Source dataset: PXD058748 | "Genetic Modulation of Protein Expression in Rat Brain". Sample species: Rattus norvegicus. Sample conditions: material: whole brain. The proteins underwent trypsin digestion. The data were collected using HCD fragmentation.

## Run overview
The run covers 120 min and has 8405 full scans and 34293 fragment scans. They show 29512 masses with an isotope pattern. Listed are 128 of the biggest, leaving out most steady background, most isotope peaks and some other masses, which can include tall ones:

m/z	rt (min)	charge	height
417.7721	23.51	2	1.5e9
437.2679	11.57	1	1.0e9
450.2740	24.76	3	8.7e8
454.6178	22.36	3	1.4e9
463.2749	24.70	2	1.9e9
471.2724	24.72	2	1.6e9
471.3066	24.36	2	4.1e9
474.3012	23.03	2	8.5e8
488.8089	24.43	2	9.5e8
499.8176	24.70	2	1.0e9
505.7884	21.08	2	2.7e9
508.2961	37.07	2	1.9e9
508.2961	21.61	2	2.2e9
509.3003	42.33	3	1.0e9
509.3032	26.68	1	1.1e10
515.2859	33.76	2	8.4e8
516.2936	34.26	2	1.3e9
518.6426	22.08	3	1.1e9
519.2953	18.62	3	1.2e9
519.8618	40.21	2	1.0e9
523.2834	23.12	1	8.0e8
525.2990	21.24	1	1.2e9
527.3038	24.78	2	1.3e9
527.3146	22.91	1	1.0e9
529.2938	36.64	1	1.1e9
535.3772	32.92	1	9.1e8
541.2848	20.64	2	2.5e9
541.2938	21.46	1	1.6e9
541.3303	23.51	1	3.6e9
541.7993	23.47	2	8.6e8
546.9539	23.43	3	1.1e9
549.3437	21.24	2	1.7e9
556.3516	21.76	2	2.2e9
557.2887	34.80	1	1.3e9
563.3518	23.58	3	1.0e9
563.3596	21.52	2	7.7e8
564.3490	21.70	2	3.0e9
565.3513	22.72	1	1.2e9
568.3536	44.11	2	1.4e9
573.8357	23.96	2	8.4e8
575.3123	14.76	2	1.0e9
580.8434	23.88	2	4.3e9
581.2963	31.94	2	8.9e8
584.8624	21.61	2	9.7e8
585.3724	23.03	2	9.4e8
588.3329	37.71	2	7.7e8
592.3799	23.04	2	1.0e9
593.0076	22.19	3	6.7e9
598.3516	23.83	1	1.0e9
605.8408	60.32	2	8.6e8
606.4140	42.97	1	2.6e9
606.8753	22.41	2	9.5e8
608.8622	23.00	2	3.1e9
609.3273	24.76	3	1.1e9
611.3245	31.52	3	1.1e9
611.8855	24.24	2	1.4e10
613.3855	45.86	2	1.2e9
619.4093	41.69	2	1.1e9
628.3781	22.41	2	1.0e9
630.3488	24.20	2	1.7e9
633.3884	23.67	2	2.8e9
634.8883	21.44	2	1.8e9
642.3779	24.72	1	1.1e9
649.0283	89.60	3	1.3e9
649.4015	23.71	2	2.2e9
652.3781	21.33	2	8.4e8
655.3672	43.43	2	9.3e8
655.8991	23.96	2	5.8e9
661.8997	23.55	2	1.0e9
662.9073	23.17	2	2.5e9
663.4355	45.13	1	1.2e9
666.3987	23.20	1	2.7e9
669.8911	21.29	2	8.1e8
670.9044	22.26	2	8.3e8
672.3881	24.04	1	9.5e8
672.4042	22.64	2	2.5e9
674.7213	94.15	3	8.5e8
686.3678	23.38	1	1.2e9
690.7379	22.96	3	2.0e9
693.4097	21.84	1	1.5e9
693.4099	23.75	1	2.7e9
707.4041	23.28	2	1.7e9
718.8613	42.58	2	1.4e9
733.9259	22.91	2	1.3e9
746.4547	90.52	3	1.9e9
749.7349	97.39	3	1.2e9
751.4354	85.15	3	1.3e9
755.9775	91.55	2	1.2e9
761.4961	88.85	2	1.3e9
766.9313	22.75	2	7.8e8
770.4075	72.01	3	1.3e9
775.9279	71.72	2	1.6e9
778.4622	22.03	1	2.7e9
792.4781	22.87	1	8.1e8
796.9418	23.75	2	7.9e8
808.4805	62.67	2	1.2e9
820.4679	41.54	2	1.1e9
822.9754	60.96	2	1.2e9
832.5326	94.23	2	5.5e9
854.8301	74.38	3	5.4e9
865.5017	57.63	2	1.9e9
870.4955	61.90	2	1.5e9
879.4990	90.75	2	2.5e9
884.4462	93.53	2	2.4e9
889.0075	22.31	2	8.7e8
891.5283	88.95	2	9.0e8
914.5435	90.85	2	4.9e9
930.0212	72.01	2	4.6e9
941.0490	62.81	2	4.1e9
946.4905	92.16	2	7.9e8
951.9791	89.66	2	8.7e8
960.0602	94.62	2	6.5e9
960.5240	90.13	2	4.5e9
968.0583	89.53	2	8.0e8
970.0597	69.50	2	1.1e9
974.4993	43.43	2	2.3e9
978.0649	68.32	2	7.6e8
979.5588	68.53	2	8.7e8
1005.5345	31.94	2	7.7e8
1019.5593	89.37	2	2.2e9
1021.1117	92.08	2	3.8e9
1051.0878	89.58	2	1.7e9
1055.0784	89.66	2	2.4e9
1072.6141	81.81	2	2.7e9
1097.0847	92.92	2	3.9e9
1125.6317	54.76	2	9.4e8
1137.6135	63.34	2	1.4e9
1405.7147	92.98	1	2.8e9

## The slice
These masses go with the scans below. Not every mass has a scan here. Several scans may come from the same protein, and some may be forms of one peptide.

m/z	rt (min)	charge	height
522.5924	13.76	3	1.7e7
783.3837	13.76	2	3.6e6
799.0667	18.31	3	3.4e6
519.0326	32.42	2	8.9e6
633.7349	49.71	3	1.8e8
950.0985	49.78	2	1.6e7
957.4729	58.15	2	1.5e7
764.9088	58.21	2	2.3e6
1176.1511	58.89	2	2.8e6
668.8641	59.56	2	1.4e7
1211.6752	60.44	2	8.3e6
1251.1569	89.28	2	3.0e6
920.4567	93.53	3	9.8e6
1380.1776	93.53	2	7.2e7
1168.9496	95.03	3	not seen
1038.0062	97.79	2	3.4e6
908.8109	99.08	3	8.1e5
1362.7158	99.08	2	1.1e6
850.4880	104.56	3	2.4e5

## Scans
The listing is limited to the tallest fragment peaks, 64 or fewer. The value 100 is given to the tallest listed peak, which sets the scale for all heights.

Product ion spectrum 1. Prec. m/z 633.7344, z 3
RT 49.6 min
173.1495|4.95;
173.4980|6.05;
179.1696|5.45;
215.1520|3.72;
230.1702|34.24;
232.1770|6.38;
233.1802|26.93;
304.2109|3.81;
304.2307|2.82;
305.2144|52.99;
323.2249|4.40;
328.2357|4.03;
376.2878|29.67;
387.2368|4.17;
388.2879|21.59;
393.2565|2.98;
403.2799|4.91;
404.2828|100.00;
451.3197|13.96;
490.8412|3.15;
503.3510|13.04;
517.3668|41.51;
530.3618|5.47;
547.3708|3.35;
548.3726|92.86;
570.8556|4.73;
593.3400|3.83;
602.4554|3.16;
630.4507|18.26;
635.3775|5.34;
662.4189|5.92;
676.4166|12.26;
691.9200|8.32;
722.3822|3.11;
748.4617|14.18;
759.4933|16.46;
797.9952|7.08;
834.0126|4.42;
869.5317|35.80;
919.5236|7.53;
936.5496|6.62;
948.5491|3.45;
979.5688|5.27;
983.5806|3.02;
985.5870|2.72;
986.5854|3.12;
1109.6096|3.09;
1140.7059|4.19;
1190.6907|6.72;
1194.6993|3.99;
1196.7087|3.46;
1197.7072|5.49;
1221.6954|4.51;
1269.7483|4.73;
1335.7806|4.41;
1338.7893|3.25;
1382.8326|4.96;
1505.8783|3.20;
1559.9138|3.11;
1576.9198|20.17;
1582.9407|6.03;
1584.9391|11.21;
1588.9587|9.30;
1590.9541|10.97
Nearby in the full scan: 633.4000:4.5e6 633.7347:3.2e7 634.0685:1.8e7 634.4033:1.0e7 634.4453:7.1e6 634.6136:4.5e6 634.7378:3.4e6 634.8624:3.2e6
Candidate: [TMTpro]-VIIEC[Carbamidomethyl]K[TMTpro]PK[TMTpro] - 99%
Assignments:
305.2144	whole tag
376.2878	a1
404.2828	b1
451.3197	y1
490.8412	y3 2+
517.3668	b2
530.3618	y2-H2O
548.3726	y2
570.8556	y4 2+
593.3400	int C[Carbamidomethyl]K[TMTpro]
602.4554	a3
630.4507	b3
635.3775	y5 2+
676.4166	b6 2+
691.9200	y6 2+
722.3822	int EC[Carbamidomethyl]K[TMTpro]
748.4617	y7 2+
759.4933	b4
919.5236	b5
1140.7059	y4
1269.7483	y5
1382.8326	y6

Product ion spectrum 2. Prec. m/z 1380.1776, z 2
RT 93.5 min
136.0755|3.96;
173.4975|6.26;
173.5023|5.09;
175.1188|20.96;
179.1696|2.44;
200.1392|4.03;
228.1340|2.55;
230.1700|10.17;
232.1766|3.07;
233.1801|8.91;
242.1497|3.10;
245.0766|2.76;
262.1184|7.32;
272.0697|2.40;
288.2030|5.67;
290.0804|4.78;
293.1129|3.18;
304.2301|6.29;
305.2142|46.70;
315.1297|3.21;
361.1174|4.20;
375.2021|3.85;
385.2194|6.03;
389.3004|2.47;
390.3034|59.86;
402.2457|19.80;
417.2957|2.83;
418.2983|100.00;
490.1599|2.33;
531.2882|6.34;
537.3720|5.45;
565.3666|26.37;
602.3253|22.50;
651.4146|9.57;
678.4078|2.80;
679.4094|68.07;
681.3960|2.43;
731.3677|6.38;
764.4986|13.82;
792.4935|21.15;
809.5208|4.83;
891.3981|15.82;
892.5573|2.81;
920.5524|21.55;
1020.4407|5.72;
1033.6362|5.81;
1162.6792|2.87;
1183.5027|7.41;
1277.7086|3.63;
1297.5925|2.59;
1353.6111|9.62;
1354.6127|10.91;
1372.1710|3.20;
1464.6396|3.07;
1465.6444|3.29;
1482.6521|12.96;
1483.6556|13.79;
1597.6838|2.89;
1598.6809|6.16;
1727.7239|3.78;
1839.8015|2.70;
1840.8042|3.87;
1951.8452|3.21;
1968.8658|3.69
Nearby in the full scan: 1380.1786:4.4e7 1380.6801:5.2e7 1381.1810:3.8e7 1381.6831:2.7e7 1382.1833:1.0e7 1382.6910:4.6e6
Candidate: [TMTpro]-IFNIQLEDEGLYEC[Carbamidomethyl]EAENIR - 99%
Assignments:
136.0755	imm. Y
175.1188	y1
200.1392	int NI-CO
228.1340	int NI
242.1497	int IQ
245.0766	int ED
262.1184	int FN
272.0697	int EC[Carbamidomethyl]-H2O
288.2030	y2
290.0804	int EC[Carbamidomethyl]
293.1129	int YE
305.2142	whole tag
315.1297	int AEN
361.1174	int C[Carbamidomethyl]EA
375.2021	int FNI
385.2194	y3-NH3
390.3034	a1
402.2457	y3
418.2983	b1
490.1599	int EC[Carbamidomethyl]EA
531.2882	y4
537.3720	a2
565.3666	b2
602.3253	y5
651.4146	a3
679.4094	b3
731.3677	y6
764.4986	a4
792.4935	b4
891.3981	y7
892.5573	a5
920.5524	b5
1020.4407	y8
1033.6362	b6
1162.6792	b7
1183.5027	y9
1277.7086	b8
1353.6111	y11
1354.6127	y11 isotope
1464.6396	y12-H2O
1465.6444	y12-H2O isotope
1482.6521	y12
1483.6556	y12 isotope
1597.6838	y13
1839.8015	y15
1840.8042	y15 isotope

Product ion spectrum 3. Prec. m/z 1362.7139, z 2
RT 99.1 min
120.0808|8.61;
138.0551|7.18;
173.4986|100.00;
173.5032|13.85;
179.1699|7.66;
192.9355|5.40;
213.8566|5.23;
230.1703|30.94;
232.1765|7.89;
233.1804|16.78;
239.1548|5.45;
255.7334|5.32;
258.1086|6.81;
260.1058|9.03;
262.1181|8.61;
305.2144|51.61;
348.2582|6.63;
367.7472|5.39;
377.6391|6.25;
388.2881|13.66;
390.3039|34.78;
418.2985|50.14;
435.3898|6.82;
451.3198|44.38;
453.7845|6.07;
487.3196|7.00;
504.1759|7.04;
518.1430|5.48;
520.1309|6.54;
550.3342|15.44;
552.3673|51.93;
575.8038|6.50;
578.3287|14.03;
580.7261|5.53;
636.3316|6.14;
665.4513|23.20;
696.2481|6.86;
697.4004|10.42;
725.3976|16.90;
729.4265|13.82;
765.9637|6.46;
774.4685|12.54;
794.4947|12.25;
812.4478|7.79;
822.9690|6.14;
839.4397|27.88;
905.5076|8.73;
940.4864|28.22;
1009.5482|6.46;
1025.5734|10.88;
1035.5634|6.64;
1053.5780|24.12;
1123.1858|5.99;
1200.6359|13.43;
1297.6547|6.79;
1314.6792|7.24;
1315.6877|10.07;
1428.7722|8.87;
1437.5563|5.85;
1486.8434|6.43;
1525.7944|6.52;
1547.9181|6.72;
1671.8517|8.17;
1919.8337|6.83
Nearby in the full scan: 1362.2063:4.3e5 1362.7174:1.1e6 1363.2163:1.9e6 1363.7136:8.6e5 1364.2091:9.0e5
Candidate: [TMTpro]-LC[Carbamidomethyl]FNTLFNLEDMQEITK[TMTpro] - 99%
Assignments:
120.0808	imm. F
258.1086	int QE
260.1058	int MQ
262.1181	int FN
305.2144	whole tag
390.3039	a1
418.2985	b1
451.3198	y1
504.1759	int EDMQ
550.3342	a2
552.3673	y2
578.3287	b2
665.4513	y3
697.4004	a3
725.3976	b3
794.4947	y4
839.4397	b4
940.4864	b5
1025.5734	a6
1035.5634	b6-H2O
1053.5780	b6
1200.6359	b7
1297.6547	y8
1314.6792	b8
1315.6877	b8 isotope

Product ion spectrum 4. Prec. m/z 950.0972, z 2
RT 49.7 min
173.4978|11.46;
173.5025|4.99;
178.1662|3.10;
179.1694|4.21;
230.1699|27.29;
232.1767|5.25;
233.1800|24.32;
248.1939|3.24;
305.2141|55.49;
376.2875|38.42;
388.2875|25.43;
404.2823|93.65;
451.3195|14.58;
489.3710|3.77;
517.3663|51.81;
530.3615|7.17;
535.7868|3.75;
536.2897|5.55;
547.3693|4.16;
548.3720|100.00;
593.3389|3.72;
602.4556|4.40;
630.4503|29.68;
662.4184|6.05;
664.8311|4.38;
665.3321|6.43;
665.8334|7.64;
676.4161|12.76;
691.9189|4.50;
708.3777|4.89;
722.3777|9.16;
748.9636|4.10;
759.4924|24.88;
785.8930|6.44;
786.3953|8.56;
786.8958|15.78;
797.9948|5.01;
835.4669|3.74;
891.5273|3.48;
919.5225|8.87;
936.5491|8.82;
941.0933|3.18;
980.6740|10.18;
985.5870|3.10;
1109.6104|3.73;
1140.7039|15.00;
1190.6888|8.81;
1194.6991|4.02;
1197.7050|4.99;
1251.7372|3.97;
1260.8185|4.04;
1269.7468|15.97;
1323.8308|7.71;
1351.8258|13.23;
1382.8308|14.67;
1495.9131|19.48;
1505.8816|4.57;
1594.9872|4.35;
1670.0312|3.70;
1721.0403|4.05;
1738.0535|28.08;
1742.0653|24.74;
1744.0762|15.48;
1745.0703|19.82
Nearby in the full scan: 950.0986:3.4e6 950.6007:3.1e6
Same neutral mass as scan 1, in a different charge state and at about the same time. The peaks in common include that scan's b5, b6 2+, y1, y2, y4, y5, y6 and y6 2+.
Candidate: [TMTpro]-VIIEC[Carbamidomethyl]K[TMTpro]PK[TMTpro] - 99%
Assignments:
305.2141	whole tag
376.2875	a1
404.2823	b1
451.3195	y1
489.3710	a2
517.3663	b2
530.3615	y2-H2O
548.3720	y2
593.3389	int C[Carbamidomethyl]K[TMTpro]
602.4556	a3
630.4503	b3
676.4161	b6 2+
691.9189	y6 2+
722.3777	int EC[Carbamidomethyl]K[TMTpro]
759.4924	b4
835.4669	int IEC[Carbamidomethyl]K[TMTpro]
891.5273	a5
919.5225	b5
941.0933	prec-H2O 2+
980.6740	y3
1140.7039	y4
1251.7372	y5-H2O
1269.7468	y5
1323.8308	a6
1351.8258	b6
1382.8308	y6
1495.9131	y7

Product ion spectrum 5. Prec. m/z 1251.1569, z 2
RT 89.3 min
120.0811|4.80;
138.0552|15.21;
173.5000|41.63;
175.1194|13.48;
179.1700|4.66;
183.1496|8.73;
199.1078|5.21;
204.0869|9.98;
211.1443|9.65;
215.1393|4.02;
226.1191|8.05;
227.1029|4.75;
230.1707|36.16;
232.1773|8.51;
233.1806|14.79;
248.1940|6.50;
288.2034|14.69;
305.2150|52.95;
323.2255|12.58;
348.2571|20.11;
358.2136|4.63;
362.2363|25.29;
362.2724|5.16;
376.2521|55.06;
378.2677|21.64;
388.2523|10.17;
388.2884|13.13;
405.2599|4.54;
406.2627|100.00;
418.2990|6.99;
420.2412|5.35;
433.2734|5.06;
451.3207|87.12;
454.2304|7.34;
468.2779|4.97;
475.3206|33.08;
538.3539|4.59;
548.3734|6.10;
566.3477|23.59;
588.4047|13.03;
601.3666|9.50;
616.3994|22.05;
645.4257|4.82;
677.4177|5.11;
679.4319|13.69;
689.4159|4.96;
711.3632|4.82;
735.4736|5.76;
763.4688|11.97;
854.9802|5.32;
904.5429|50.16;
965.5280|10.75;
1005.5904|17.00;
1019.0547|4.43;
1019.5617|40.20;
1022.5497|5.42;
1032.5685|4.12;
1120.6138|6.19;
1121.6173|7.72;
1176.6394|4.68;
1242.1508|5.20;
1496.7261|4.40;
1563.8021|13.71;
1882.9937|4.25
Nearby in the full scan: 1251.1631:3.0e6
Candidate: [TMTpro]-TPLFSDGVEMDTPQLDK[TMTpro] - 99%
Assignments:
120.0811	imm. F
183.1496	int PL-CO
199.1078	int TP
211.1443	int PL
226.1191	int PQ
305.2150	whole tag
358.2136	int PLF
378.2677	a1
406.2627	b1
451.3207	y1
454.2304	int PQLD
475.3206	a2
566.3477	y2
588.4047	a3
616.3994	b3
679.4319	y3
735.4736	a4
763.4688	b4
904.5429	y5
965.5280	b6
1005.5904	y6
1022.5497	b7
1120.6138	y7
1121.6173	b8
1242.1508	prec-H2O 2+
1496.7261	b11

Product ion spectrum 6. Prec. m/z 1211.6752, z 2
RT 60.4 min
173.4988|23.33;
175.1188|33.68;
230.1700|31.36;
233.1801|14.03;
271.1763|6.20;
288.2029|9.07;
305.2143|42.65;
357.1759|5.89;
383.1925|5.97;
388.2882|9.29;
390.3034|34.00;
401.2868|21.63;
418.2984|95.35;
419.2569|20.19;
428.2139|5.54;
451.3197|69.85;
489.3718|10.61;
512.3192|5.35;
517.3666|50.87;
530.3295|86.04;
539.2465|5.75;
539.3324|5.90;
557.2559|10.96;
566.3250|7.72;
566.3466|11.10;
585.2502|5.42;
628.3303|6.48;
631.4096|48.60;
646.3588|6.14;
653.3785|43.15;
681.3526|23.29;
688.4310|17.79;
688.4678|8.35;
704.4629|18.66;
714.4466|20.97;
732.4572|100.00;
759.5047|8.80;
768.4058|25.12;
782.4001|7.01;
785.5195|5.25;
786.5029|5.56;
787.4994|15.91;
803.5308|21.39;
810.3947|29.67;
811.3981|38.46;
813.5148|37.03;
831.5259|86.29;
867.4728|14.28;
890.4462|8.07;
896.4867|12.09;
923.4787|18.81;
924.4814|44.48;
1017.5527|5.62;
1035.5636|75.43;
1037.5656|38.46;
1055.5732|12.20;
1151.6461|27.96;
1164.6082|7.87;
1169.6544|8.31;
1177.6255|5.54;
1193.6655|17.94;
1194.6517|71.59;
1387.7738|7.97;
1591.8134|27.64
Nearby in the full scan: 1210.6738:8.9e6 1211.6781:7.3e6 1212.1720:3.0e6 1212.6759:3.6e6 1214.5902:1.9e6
Candidate: [TMTpro]-LVNTVPSATAEPAVDSDK[TMTpro] - 90%
Assignments:
305.2143	whole tag
357.1759	int PSAT
383.1925	int PAVD
390.3034	a1
418.2984	b1
428.2139	int PSATA
451.3197	y1
489.3718	a2
517.3666	b2
557.2559	int PSATAE
566.3466	y2
585.2502	int PAVDSD
631.4096	b3
653.3785	y3
704.4629	a4
714.4466	b4-H2O
732.4572	b4
768.4058	y4
803.5308	a5
813.5148	b5-H2O
831.5259	b5
867.4728	y5
1017.5527	y7-H2O
1035.5636	y7
1164.6082	y8
1387.7738	b11
1591.8134	y13

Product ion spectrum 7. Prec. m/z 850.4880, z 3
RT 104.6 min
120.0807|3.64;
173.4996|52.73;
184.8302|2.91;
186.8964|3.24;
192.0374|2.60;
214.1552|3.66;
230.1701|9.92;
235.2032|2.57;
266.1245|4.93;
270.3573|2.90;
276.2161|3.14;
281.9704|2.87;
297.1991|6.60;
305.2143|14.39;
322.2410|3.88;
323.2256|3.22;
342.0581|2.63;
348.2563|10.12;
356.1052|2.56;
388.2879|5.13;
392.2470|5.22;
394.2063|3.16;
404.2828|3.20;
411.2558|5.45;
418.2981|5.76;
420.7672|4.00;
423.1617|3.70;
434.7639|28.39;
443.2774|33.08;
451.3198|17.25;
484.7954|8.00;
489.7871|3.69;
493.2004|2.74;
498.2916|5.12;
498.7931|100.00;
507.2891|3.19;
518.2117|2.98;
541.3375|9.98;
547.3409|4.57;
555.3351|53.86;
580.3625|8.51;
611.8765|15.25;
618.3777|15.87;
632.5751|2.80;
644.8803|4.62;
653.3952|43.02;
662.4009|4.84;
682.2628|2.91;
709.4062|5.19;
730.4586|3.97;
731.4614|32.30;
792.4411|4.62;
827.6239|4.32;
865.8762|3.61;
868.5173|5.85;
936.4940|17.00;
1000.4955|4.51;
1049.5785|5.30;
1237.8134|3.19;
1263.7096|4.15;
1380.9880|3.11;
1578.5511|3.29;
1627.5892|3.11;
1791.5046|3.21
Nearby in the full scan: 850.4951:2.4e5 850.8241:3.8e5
Candidate: [TMTpro]-LEALHQILTLLSGM[Oxidation]EEK[TMTpro] - 99%
Assignments:
266.1245	int HQ
305.2143	whole tag
418.2981	b1
434.7639	b5 2+
451.3198	y1
489.7871	b6-H2O 2+
498.7931	b6 2+
547.3409	b2
555.3351	b7 2+
580.3625	y2
611.8765	b8 2+
618.3777	b3
653.3952	b9-H2O 2+
662.4009	b9 2+
709.4062	y3
731.4614	b4
792.4411	y4-CH4SO
868.5173	b5
936.4940	y6-CH4SO
1000.4955	y6
1049.5785	y7-CH4SO
1263.7096	y9-CH4SO

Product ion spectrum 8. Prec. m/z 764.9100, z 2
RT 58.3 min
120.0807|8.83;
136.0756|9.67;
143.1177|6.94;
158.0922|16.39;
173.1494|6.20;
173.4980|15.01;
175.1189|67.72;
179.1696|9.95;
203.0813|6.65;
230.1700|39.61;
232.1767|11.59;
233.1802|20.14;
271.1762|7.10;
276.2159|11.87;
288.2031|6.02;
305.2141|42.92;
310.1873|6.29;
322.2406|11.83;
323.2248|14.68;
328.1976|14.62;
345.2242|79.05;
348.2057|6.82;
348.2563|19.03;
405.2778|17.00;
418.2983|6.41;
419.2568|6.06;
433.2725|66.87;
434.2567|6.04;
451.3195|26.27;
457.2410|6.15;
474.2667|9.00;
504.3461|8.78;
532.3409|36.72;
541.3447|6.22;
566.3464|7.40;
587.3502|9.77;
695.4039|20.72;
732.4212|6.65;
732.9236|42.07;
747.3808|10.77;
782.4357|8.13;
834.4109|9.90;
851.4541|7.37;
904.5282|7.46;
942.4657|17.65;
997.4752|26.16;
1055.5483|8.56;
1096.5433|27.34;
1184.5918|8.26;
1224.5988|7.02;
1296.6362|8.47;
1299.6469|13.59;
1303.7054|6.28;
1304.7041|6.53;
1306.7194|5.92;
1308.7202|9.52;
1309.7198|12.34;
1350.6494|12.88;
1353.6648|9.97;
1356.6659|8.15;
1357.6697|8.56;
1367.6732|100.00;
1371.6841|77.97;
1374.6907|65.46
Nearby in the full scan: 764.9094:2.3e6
Candidate: [TMTpro]-QVYSC[Carbamidomethyl]LEGLR - 99%
Assignments:
136.0756	imm. Y
158.0922	y1-NH3
175.1189	y1
271.1762	y2-NH3
288.2031	y2
305.2141	whole tag
328.1976	y3-NH3
345.2242	y3
405.2778	a1
433.2725	b1
457.2410	y4-NH3
474.2667	y4
504.3461	a2
532.3409	b2
587.3502	y5
695.4039	b3
747.3808	y6
782.4357	b4
834.4109	y7
942.4657	b5
997.4752	y8
1055.5483	b6
1096.5433	y9
1184.5918	b7

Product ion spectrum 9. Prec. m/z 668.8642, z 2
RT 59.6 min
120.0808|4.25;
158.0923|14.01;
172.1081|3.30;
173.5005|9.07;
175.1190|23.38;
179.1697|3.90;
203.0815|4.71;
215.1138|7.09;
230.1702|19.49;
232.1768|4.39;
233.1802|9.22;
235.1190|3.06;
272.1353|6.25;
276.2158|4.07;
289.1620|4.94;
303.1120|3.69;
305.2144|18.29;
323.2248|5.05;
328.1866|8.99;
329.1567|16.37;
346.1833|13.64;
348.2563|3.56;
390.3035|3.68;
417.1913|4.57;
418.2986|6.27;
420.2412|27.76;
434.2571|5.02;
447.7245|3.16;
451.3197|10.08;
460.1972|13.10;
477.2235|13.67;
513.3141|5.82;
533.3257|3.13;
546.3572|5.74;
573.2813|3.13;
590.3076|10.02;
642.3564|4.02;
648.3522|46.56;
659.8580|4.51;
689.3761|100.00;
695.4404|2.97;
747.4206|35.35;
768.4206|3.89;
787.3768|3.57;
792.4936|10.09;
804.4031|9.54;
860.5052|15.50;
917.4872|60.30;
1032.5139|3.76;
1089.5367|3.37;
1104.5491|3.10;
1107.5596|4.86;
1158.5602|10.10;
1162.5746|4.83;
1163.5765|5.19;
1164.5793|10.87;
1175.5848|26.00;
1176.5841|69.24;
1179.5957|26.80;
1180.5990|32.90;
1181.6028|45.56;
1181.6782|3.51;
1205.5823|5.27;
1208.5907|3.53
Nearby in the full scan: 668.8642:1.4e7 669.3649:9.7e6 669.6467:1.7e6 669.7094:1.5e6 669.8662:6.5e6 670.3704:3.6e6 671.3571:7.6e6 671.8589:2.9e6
Candidate: [TMTpro]-DIDVIMGGGR - 99%
Assignments:
158.0923	y1-NH3
175.1190	y1
215.1138	y2-NH3
272.1353	y3-NH3
289.1620	y3
303.1120	int MGGG
305.2144	whole tag
328.1866	int IDV
329.1567	y4-NH3
346.1833	y4
420.2412	b1
460.1972	y5-NH3
477.2235	y5
533.3257	b2
573.2813	y6-NH3
590.3076	y6
648.3522	b3
659.8580	prec-H2O 2+
689.3761	y7
747.4206	b4
787.3768	y8-NH3
804.4031	y8
860.5052	b5
917.4872	y9

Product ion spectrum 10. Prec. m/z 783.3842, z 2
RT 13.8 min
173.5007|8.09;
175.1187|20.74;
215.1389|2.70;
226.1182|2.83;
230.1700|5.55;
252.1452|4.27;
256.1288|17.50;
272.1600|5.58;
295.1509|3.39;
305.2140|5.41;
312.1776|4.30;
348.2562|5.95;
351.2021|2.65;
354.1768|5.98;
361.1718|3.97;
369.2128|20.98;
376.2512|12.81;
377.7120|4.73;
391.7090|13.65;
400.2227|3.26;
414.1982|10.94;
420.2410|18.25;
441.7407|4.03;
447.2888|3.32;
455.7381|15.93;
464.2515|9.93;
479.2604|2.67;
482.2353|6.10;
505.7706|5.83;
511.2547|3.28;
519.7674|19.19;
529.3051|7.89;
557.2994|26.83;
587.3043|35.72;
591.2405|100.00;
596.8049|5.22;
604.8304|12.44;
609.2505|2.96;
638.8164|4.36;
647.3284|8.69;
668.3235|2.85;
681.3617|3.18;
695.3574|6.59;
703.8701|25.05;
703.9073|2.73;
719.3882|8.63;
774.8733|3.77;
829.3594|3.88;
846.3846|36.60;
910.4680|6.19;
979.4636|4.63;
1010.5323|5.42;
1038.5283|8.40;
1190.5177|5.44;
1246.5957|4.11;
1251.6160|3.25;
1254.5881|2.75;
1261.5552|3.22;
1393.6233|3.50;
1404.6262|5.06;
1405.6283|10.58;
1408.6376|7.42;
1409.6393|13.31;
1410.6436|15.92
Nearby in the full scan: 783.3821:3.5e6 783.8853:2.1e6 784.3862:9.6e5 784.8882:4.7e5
Candidate: [TMTpro]-AAGTDGSDFQHR - 99%
Assignments:
175.1187	y1
295.1509	y2-NH3
305.2140	whole tag
312.1776	y2
348.2562	a1
376.2512	b1
447.2888	b2
587.3043	y4
774.8733	prec-NH3 2+
829.3594	y7-NH3
846.3846	y7
979.4636	b8
1190.5177	y11
1254.5881	b10

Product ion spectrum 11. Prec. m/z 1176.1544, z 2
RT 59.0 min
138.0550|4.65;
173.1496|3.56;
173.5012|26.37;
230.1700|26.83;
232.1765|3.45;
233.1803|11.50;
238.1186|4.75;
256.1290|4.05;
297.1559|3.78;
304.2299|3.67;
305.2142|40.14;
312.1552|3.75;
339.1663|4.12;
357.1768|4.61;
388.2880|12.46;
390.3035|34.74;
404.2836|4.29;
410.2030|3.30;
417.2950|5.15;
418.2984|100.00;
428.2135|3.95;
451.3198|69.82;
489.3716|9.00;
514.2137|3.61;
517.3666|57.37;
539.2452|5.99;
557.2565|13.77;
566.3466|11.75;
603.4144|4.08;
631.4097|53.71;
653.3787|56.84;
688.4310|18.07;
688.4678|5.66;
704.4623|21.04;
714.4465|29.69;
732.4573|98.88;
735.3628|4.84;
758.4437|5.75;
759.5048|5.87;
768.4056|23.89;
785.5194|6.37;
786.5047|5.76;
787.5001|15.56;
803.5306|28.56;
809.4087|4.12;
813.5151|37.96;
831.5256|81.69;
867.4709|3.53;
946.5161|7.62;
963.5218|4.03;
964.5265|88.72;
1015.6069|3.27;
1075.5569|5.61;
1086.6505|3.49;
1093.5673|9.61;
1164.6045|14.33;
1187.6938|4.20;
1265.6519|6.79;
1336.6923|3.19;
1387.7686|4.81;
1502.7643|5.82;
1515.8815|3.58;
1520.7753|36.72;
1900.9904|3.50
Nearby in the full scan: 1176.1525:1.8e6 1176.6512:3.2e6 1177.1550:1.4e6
Candidate: [TMTpro]-LVNTVPSATAEPVDSDK[TMTpro] - 99%
Assignments:
238.1186	int PSA-H2O
256.1290	int PSA
305.2142	whole tag
312.1552	int PVD
357.1768	int PSAT
390.3035	a1
418.2984	b1
428.2135	int PSATA
451.3198	y1
489.3716	a2
514.2137	int PVDSD
517.3666	b2
557.2565	int PSATAE
566.3466	y2
603.4144	a3
631.4097	b3
653.3787	y3
704.4623	a4
714.4465	b4-H2O
732.4573	b4
768.4056	y4
803.5306	a5
813.5151	b5-H2O
831.5256	b5
867.4709	y5
946.5161	y6-H2O
964.5265	y6
1015.6069	b7
1075.5569	y7-H2O
1086.6505	b8
1093.5673	y7
1164.6045	y8
1187.6938	b9
1265.6519	y9
1336.6923	y10
1387.7686	b11
1502.7643	y12-H2O
1520.7753	y12
1900.9904	b16

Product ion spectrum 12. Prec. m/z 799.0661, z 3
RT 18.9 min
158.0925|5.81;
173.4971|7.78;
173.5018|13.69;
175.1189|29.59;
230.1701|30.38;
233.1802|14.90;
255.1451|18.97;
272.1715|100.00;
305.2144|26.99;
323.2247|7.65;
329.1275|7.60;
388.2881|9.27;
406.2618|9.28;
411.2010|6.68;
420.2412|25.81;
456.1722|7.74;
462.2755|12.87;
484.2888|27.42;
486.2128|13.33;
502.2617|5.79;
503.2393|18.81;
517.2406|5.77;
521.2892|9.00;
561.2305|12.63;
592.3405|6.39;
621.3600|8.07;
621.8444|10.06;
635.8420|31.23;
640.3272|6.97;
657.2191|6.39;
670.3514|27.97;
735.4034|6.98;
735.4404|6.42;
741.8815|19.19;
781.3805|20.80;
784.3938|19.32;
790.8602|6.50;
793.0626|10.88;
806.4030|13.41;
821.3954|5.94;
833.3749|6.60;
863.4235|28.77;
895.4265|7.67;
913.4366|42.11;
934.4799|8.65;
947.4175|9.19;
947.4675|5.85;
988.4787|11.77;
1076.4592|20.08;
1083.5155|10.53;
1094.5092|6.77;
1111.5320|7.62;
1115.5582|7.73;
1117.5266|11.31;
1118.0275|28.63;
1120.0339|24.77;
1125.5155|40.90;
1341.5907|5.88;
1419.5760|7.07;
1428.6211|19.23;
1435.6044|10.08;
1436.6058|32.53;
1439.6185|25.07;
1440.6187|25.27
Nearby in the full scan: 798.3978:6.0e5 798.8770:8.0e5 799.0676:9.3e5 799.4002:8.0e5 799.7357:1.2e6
Candidate: [TMTpro]-DK[TMTpro]DSSEPDENPATEPR - 99%
Assignments:
158.0925	y1-NH3
175.1189	y1
255.1451	y2-NH3
272.1715	y2
305.2144	whole tag
420.2412	b1
456.1722	int PDEN
484.2888	b3 2+
502.2617	y4
635.8420	b6 2+
670.3514	y6
741.8815	b8 2+
784.3938	y7
793.0626	prec-H2O 3+
806.4030	b9 2+
863.4235	b10 2+
895.4265	y8-H2O
913.4366	y8
947.4675	b12 2+
988.4787	y15 2+
1125.5155	y10
1341.5907	y12
1428.6211	y13
Probable second peptide in the scan: [TMTpro]-TDENGLC[Carbamidomethyl]PAC[Carbamidomethyl]R, charge 2, m/z 798.88; its peaks: y4 503.2393, b2 521.2892, b5 821.3954, y7 833.3749, b6 934.4799, y8 947.4175, y9 1076.4592, b7 1094.5092

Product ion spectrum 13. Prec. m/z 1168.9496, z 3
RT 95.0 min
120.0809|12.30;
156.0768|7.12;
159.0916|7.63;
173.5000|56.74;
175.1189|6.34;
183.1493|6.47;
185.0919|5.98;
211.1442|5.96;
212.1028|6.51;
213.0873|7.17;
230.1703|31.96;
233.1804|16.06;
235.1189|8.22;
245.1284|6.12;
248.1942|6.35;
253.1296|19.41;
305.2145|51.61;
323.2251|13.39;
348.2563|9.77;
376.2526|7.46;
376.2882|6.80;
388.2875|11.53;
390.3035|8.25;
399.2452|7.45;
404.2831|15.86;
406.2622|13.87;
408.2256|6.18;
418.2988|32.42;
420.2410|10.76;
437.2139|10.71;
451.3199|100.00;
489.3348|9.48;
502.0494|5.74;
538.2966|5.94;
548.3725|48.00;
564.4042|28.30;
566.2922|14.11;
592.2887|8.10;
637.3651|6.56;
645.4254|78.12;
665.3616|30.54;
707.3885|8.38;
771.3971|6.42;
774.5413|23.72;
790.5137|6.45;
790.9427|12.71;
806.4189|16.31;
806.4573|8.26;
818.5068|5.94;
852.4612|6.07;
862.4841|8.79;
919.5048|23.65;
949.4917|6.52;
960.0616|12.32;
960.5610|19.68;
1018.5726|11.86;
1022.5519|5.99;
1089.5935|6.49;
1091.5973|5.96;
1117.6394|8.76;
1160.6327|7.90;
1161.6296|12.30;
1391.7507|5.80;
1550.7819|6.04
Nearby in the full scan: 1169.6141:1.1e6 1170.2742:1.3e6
Candidate: [TMTpro]-DGDTLIVVNNPDLLMHC[Carbamidomethyl]DQEFPILK[TMTpro] - 90%
Assignments:
120.0809	imm. F
305.2145	whole tag
420.2410	b1
451.3199	y1
564.4042	y2
592.2887	b3
774.5413	y4
806.4189	b5
919.5048	b6
1018.5726	b7
1117.6394	b8
Probable second peptide in the scan: [TMTpro]-TC[Carbamidomethyl]VPVLDAWAC[Carbamidomethyl]LPPK[TMTpro], charge 2, m/z 1168.14; its peaks: y2 548.3725, b2 566.2922, y3 645.4254, b3 665.3616, b7 1089.5935, b8 1160.6327

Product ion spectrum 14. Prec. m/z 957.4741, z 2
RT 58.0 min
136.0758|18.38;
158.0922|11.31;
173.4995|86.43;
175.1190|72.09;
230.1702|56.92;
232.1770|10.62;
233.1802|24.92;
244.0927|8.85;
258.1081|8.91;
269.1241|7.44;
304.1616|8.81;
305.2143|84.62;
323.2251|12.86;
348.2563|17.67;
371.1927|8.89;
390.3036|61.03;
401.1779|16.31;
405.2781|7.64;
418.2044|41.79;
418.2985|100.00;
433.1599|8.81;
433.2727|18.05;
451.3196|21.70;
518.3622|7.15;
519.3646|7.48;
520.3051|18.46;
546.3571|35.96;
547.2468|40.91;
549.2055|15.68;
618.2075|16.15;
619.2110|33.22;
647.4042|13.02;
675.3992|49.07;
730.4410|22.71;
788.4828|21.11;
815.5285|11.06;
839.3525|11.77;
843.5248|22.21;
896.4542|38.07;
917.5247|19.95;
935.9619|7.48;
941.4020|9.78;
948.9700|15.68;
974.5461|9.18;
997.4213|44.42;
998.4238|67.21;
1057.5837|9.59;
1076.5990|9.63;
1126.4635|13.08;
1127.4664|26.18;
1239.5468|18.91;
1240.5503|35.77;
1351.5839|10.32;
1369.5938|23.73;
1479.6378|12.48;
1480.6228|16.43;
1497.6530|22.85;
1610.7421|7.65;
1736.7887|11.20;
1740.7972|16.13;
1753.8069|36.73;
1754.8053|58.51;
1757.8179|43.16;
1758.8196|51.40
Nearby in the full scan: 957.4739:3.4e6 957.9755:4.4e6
Candidate: [TMTpro]-LQELEGTYEENER - 99%
Assignments:
136.0758	imm. Y
158.0922	y1-NH3
175.1190	y1
304.1616	y2
305.2143	whole tag
371.1927	int QEL
390.3036	a1
401.1779	y3-NH3
418.2044	y3
418.2985	b1
518.3622	a2
546.3571	b2
547.2468	y4
647.4042	a3
675.3992	b3
788.4828	b4
839.3525	y6
917.5247	b5
974.5461	b6
997.4213	y8
1057.5837	b7-H2O
1126.4635	y9
1239.5468	y10

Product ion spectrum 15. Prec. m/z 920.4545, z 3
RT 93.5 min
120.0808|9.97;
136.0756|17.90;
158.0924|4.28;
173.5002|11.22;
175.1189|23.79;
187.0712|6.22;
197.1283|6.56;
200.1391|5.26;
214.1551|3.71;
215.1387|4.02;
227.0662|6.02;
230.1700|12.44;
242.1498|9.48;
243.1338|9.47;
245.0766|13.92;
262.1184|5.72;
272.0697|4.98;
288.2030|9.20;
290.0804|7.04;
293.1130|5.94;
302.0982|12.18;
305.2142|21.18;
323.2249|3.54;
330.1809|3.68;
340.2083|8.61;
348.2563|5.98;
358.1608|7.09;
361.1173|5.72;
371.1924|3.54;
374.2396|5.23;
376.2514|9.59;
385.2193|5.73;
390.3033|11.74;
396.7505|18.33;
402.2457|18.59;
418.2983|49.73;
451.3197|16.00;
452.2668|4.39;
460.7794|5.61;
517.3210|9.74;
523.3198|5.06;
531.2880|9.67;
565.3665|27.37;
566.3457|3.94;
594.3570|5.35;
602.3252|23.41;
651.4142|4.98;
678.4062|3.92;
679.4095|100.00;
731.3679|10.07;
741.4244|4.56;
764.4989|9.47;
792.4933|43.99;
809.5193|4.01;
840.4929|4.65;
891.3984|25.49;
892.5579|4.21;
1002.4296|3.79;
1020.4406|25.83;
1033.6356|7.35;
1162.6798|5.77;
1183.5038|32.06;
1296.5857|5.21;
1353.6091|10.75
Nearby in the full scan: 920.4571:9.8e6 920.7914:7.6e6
The same neutral mass as scan 2, at another charge and at about the same time. Recurring here: that scan's y3, y4, y5, y6, y7, y8, y9 and y11.
Candidate: [TMTpro]-IFNIQLEDEGLYEC[Carbamidomethyl]EAENIR - 99%
Assignments:
120.0808	imm. F
136.0756	imm. Y
158.0924	y1-NH3
175.1189	y1
187.0712	int EG
214.1551	int IQ-CO
215.1387	int LE-CO
227.0662	int ED-H2O
242.1498	int IQ
243.1338	int LE
245.0766	int ED
262.1184	int FN
272.0697	int EC[Carbamidomethyl]-H2O
288.2030	y2
290.0804	int EC[Carbamidomethyl]
293.1130	int YE
302.0982	int DEG
305.2142	whole tag
358.1608	int LED
361.1173	int C[Carbamidomethyl]EA
371.1924	int QLE
385.2193	y3-NH3
390.3033	a1
402.2457	y3
418.2983	b1
531.2880	y4
565.3665	b2
602.3252	y5
651.4142	a3
679.4095	b3
731.3679	y6
764.4989	a4
792.4933	b4
891.3984	y7
1002.4296	y8-H2O
1020.4406	y8
1033.6356	b6
1162.6798	b7
1183.5038	y9
1296.5857	y10
1353.6091	y11

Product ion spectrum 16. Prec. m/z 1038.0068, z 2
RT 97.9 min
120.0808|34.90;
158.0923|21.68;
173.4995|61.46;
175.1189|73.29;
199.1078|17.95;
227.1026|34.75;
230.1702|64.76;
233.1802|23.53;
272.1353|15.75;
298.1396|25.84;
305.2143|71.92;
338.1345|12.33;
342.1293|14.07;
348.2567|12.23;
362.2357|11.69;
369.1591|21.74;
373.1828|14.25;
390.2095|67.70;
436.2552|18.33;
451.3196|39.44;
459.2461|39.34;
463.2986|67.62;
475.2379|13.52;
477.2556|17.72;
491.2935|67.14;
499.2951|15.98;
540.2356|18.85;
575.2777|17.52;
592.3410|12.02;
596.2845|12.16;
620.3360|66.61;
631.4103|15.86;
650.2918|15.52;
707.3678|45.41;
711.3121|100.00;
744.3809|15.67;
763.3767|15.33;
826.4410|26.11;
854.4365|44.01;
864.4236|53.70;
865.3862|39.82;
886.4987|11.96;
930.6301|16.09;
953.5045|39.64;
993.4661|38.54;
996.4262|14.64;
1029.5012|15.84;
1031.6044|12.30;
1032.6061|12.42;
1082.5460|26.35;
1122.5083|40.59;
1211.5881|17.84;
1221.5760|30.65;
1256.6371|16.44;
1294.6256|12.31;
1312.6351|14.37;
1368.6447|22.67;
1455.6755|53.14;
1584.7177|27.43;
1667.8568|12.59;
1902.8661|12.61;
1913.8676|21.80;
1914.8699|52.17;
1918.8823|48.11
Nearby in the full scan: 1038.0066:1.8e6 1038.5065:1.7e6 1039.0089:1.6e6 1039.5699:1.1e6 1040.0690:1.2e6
Candidate: [TMTpro]-WESFVEETLMETNR - 99%
Assignments:
120.0808	imm. F
158.0923	y1-NH3
175.1189	y1
272.1353	y2-NH3
305.2143	whole tag
373.1828	y3-NH3
390.2095	y3
463.2986	a1
491.2935	b1
592.3410	a2
620.3360	b2
650.2918	y5
707.3678	b3
763.3767	y6
826.4410	a4
854.4365	b4
864.4236	y7
953.5045	b5
993.4661	y8
1029.5012	prec-NH3 2+
1082.5460	b6
1122.5083	y9
1211.5881	b7
1221.5760	y10
1294.6256	b8-H2O
1312.6351	b8
1368.6447	y11
1455.6755	y12
1584.7177	y13

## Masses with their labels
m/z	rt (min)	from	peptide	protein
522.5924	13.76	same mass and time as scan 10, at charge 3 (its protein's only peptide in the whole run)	[TMTpro]-AAGTDGSDFQHR	Jagn1 (rests on one peptide)
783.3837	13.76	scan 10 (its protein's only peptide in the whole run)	[TMTpro]-AAGTDGSDFQHR	Jagn1 (rests on one peptide)
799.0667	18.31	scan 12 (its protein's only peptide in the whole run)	[TMTpro]-DK[TMTpro]DSSEPDENPATEPR	Hepacam (rests on one peptide)
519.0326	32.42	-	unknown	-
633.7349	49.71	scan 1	[TMTpro]-VIIEC[Carbamidomethyl]K[TMTpro]PK[TMTpro]	Cntn1
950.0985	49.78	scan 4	[TMTpro]-VIIEC[Carbamidomethyl]K[TMTpro]PK[TMTpro]	Cntn1
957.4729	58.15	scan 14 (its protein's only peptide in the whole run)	[TMTpro]-LQELEGTYEENER	Lamb2 (rests on one peptide)
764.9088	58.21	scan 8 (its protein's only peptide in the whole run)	[TMTpro]-QVYSC[Carbamidomethyl]LEGLR	Ccdc51 (rests on one peptide)
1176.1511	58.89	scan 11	[TMTpro]-LVNTVPSATAEPVDSDK[TMTpro]	a variant or close relative of Cars2
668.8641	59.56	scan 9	[TMTpro]-DIDVIMGGGR	Alpl
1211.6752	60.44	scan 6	[TMTpro]-LVNTVPSATAEPAVDSDK[TMTpro]	Cars2
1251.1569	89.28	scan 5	[TMTpro]-TPLFSDGVEMDTPQLDK[TMTpro]	Herc1
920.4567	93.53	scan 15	[TMTpro]-IFNIQLEDEGLYEC[Carbamidomethyl]EAENIR	Cntn1
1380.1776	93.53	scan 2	[TMTpro]-IFNIQLEDEGLYEC[Carbamidomethyl]EAENIR	Cntn1
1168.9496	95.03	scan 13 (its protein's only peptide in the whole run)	[TMTpro]-DGDTLIVVNNPDLLMHC[Carbamidomethyl]DQEFPILK[TMTpro]	Pigx (rests on one peptide)
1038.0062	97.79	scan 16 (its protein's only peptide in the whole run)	[TMTpro]-WESFVEETLMETNR	Ppp6r2 (rests on one peptide)
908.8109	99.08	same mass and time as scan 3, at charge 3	[TMTpro]-LC[Carbamidomethyl]FNTLFNLEDMQEITK[TMTpro]	Ndrg4
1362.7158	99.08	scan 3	[TMTpro]-LC[Carbamidomethyl]FNTLFNLEDMQEITK[TMTpro]	Ndrg4
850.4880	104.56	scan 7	[TMTpro]-LEALHQILTLLSGM[Oxidation]EEK[TMTpro]	Herc1

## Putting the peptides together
- Scans 1, 2, 4 and 15: 2 peptides of Contactin-1 (Cntn1, Q63198). These scans cover residues 297-316 and 432-439 of its 1021 residues.
- Scans 5 and 7: 2 peptides of HECT and RLD domain containing E3 ubiquitin protein ligase family member 1 (Herc1, A0A0G2JTT6). These scans cover residues 1175-1191 and 1638-1654 of its 4869 residues.
- Scans 6 and 11: 2 peptides of Probable cysteine--tRNA ligase, mitochondrial (Cars2, B2GV57) or of its close relatives.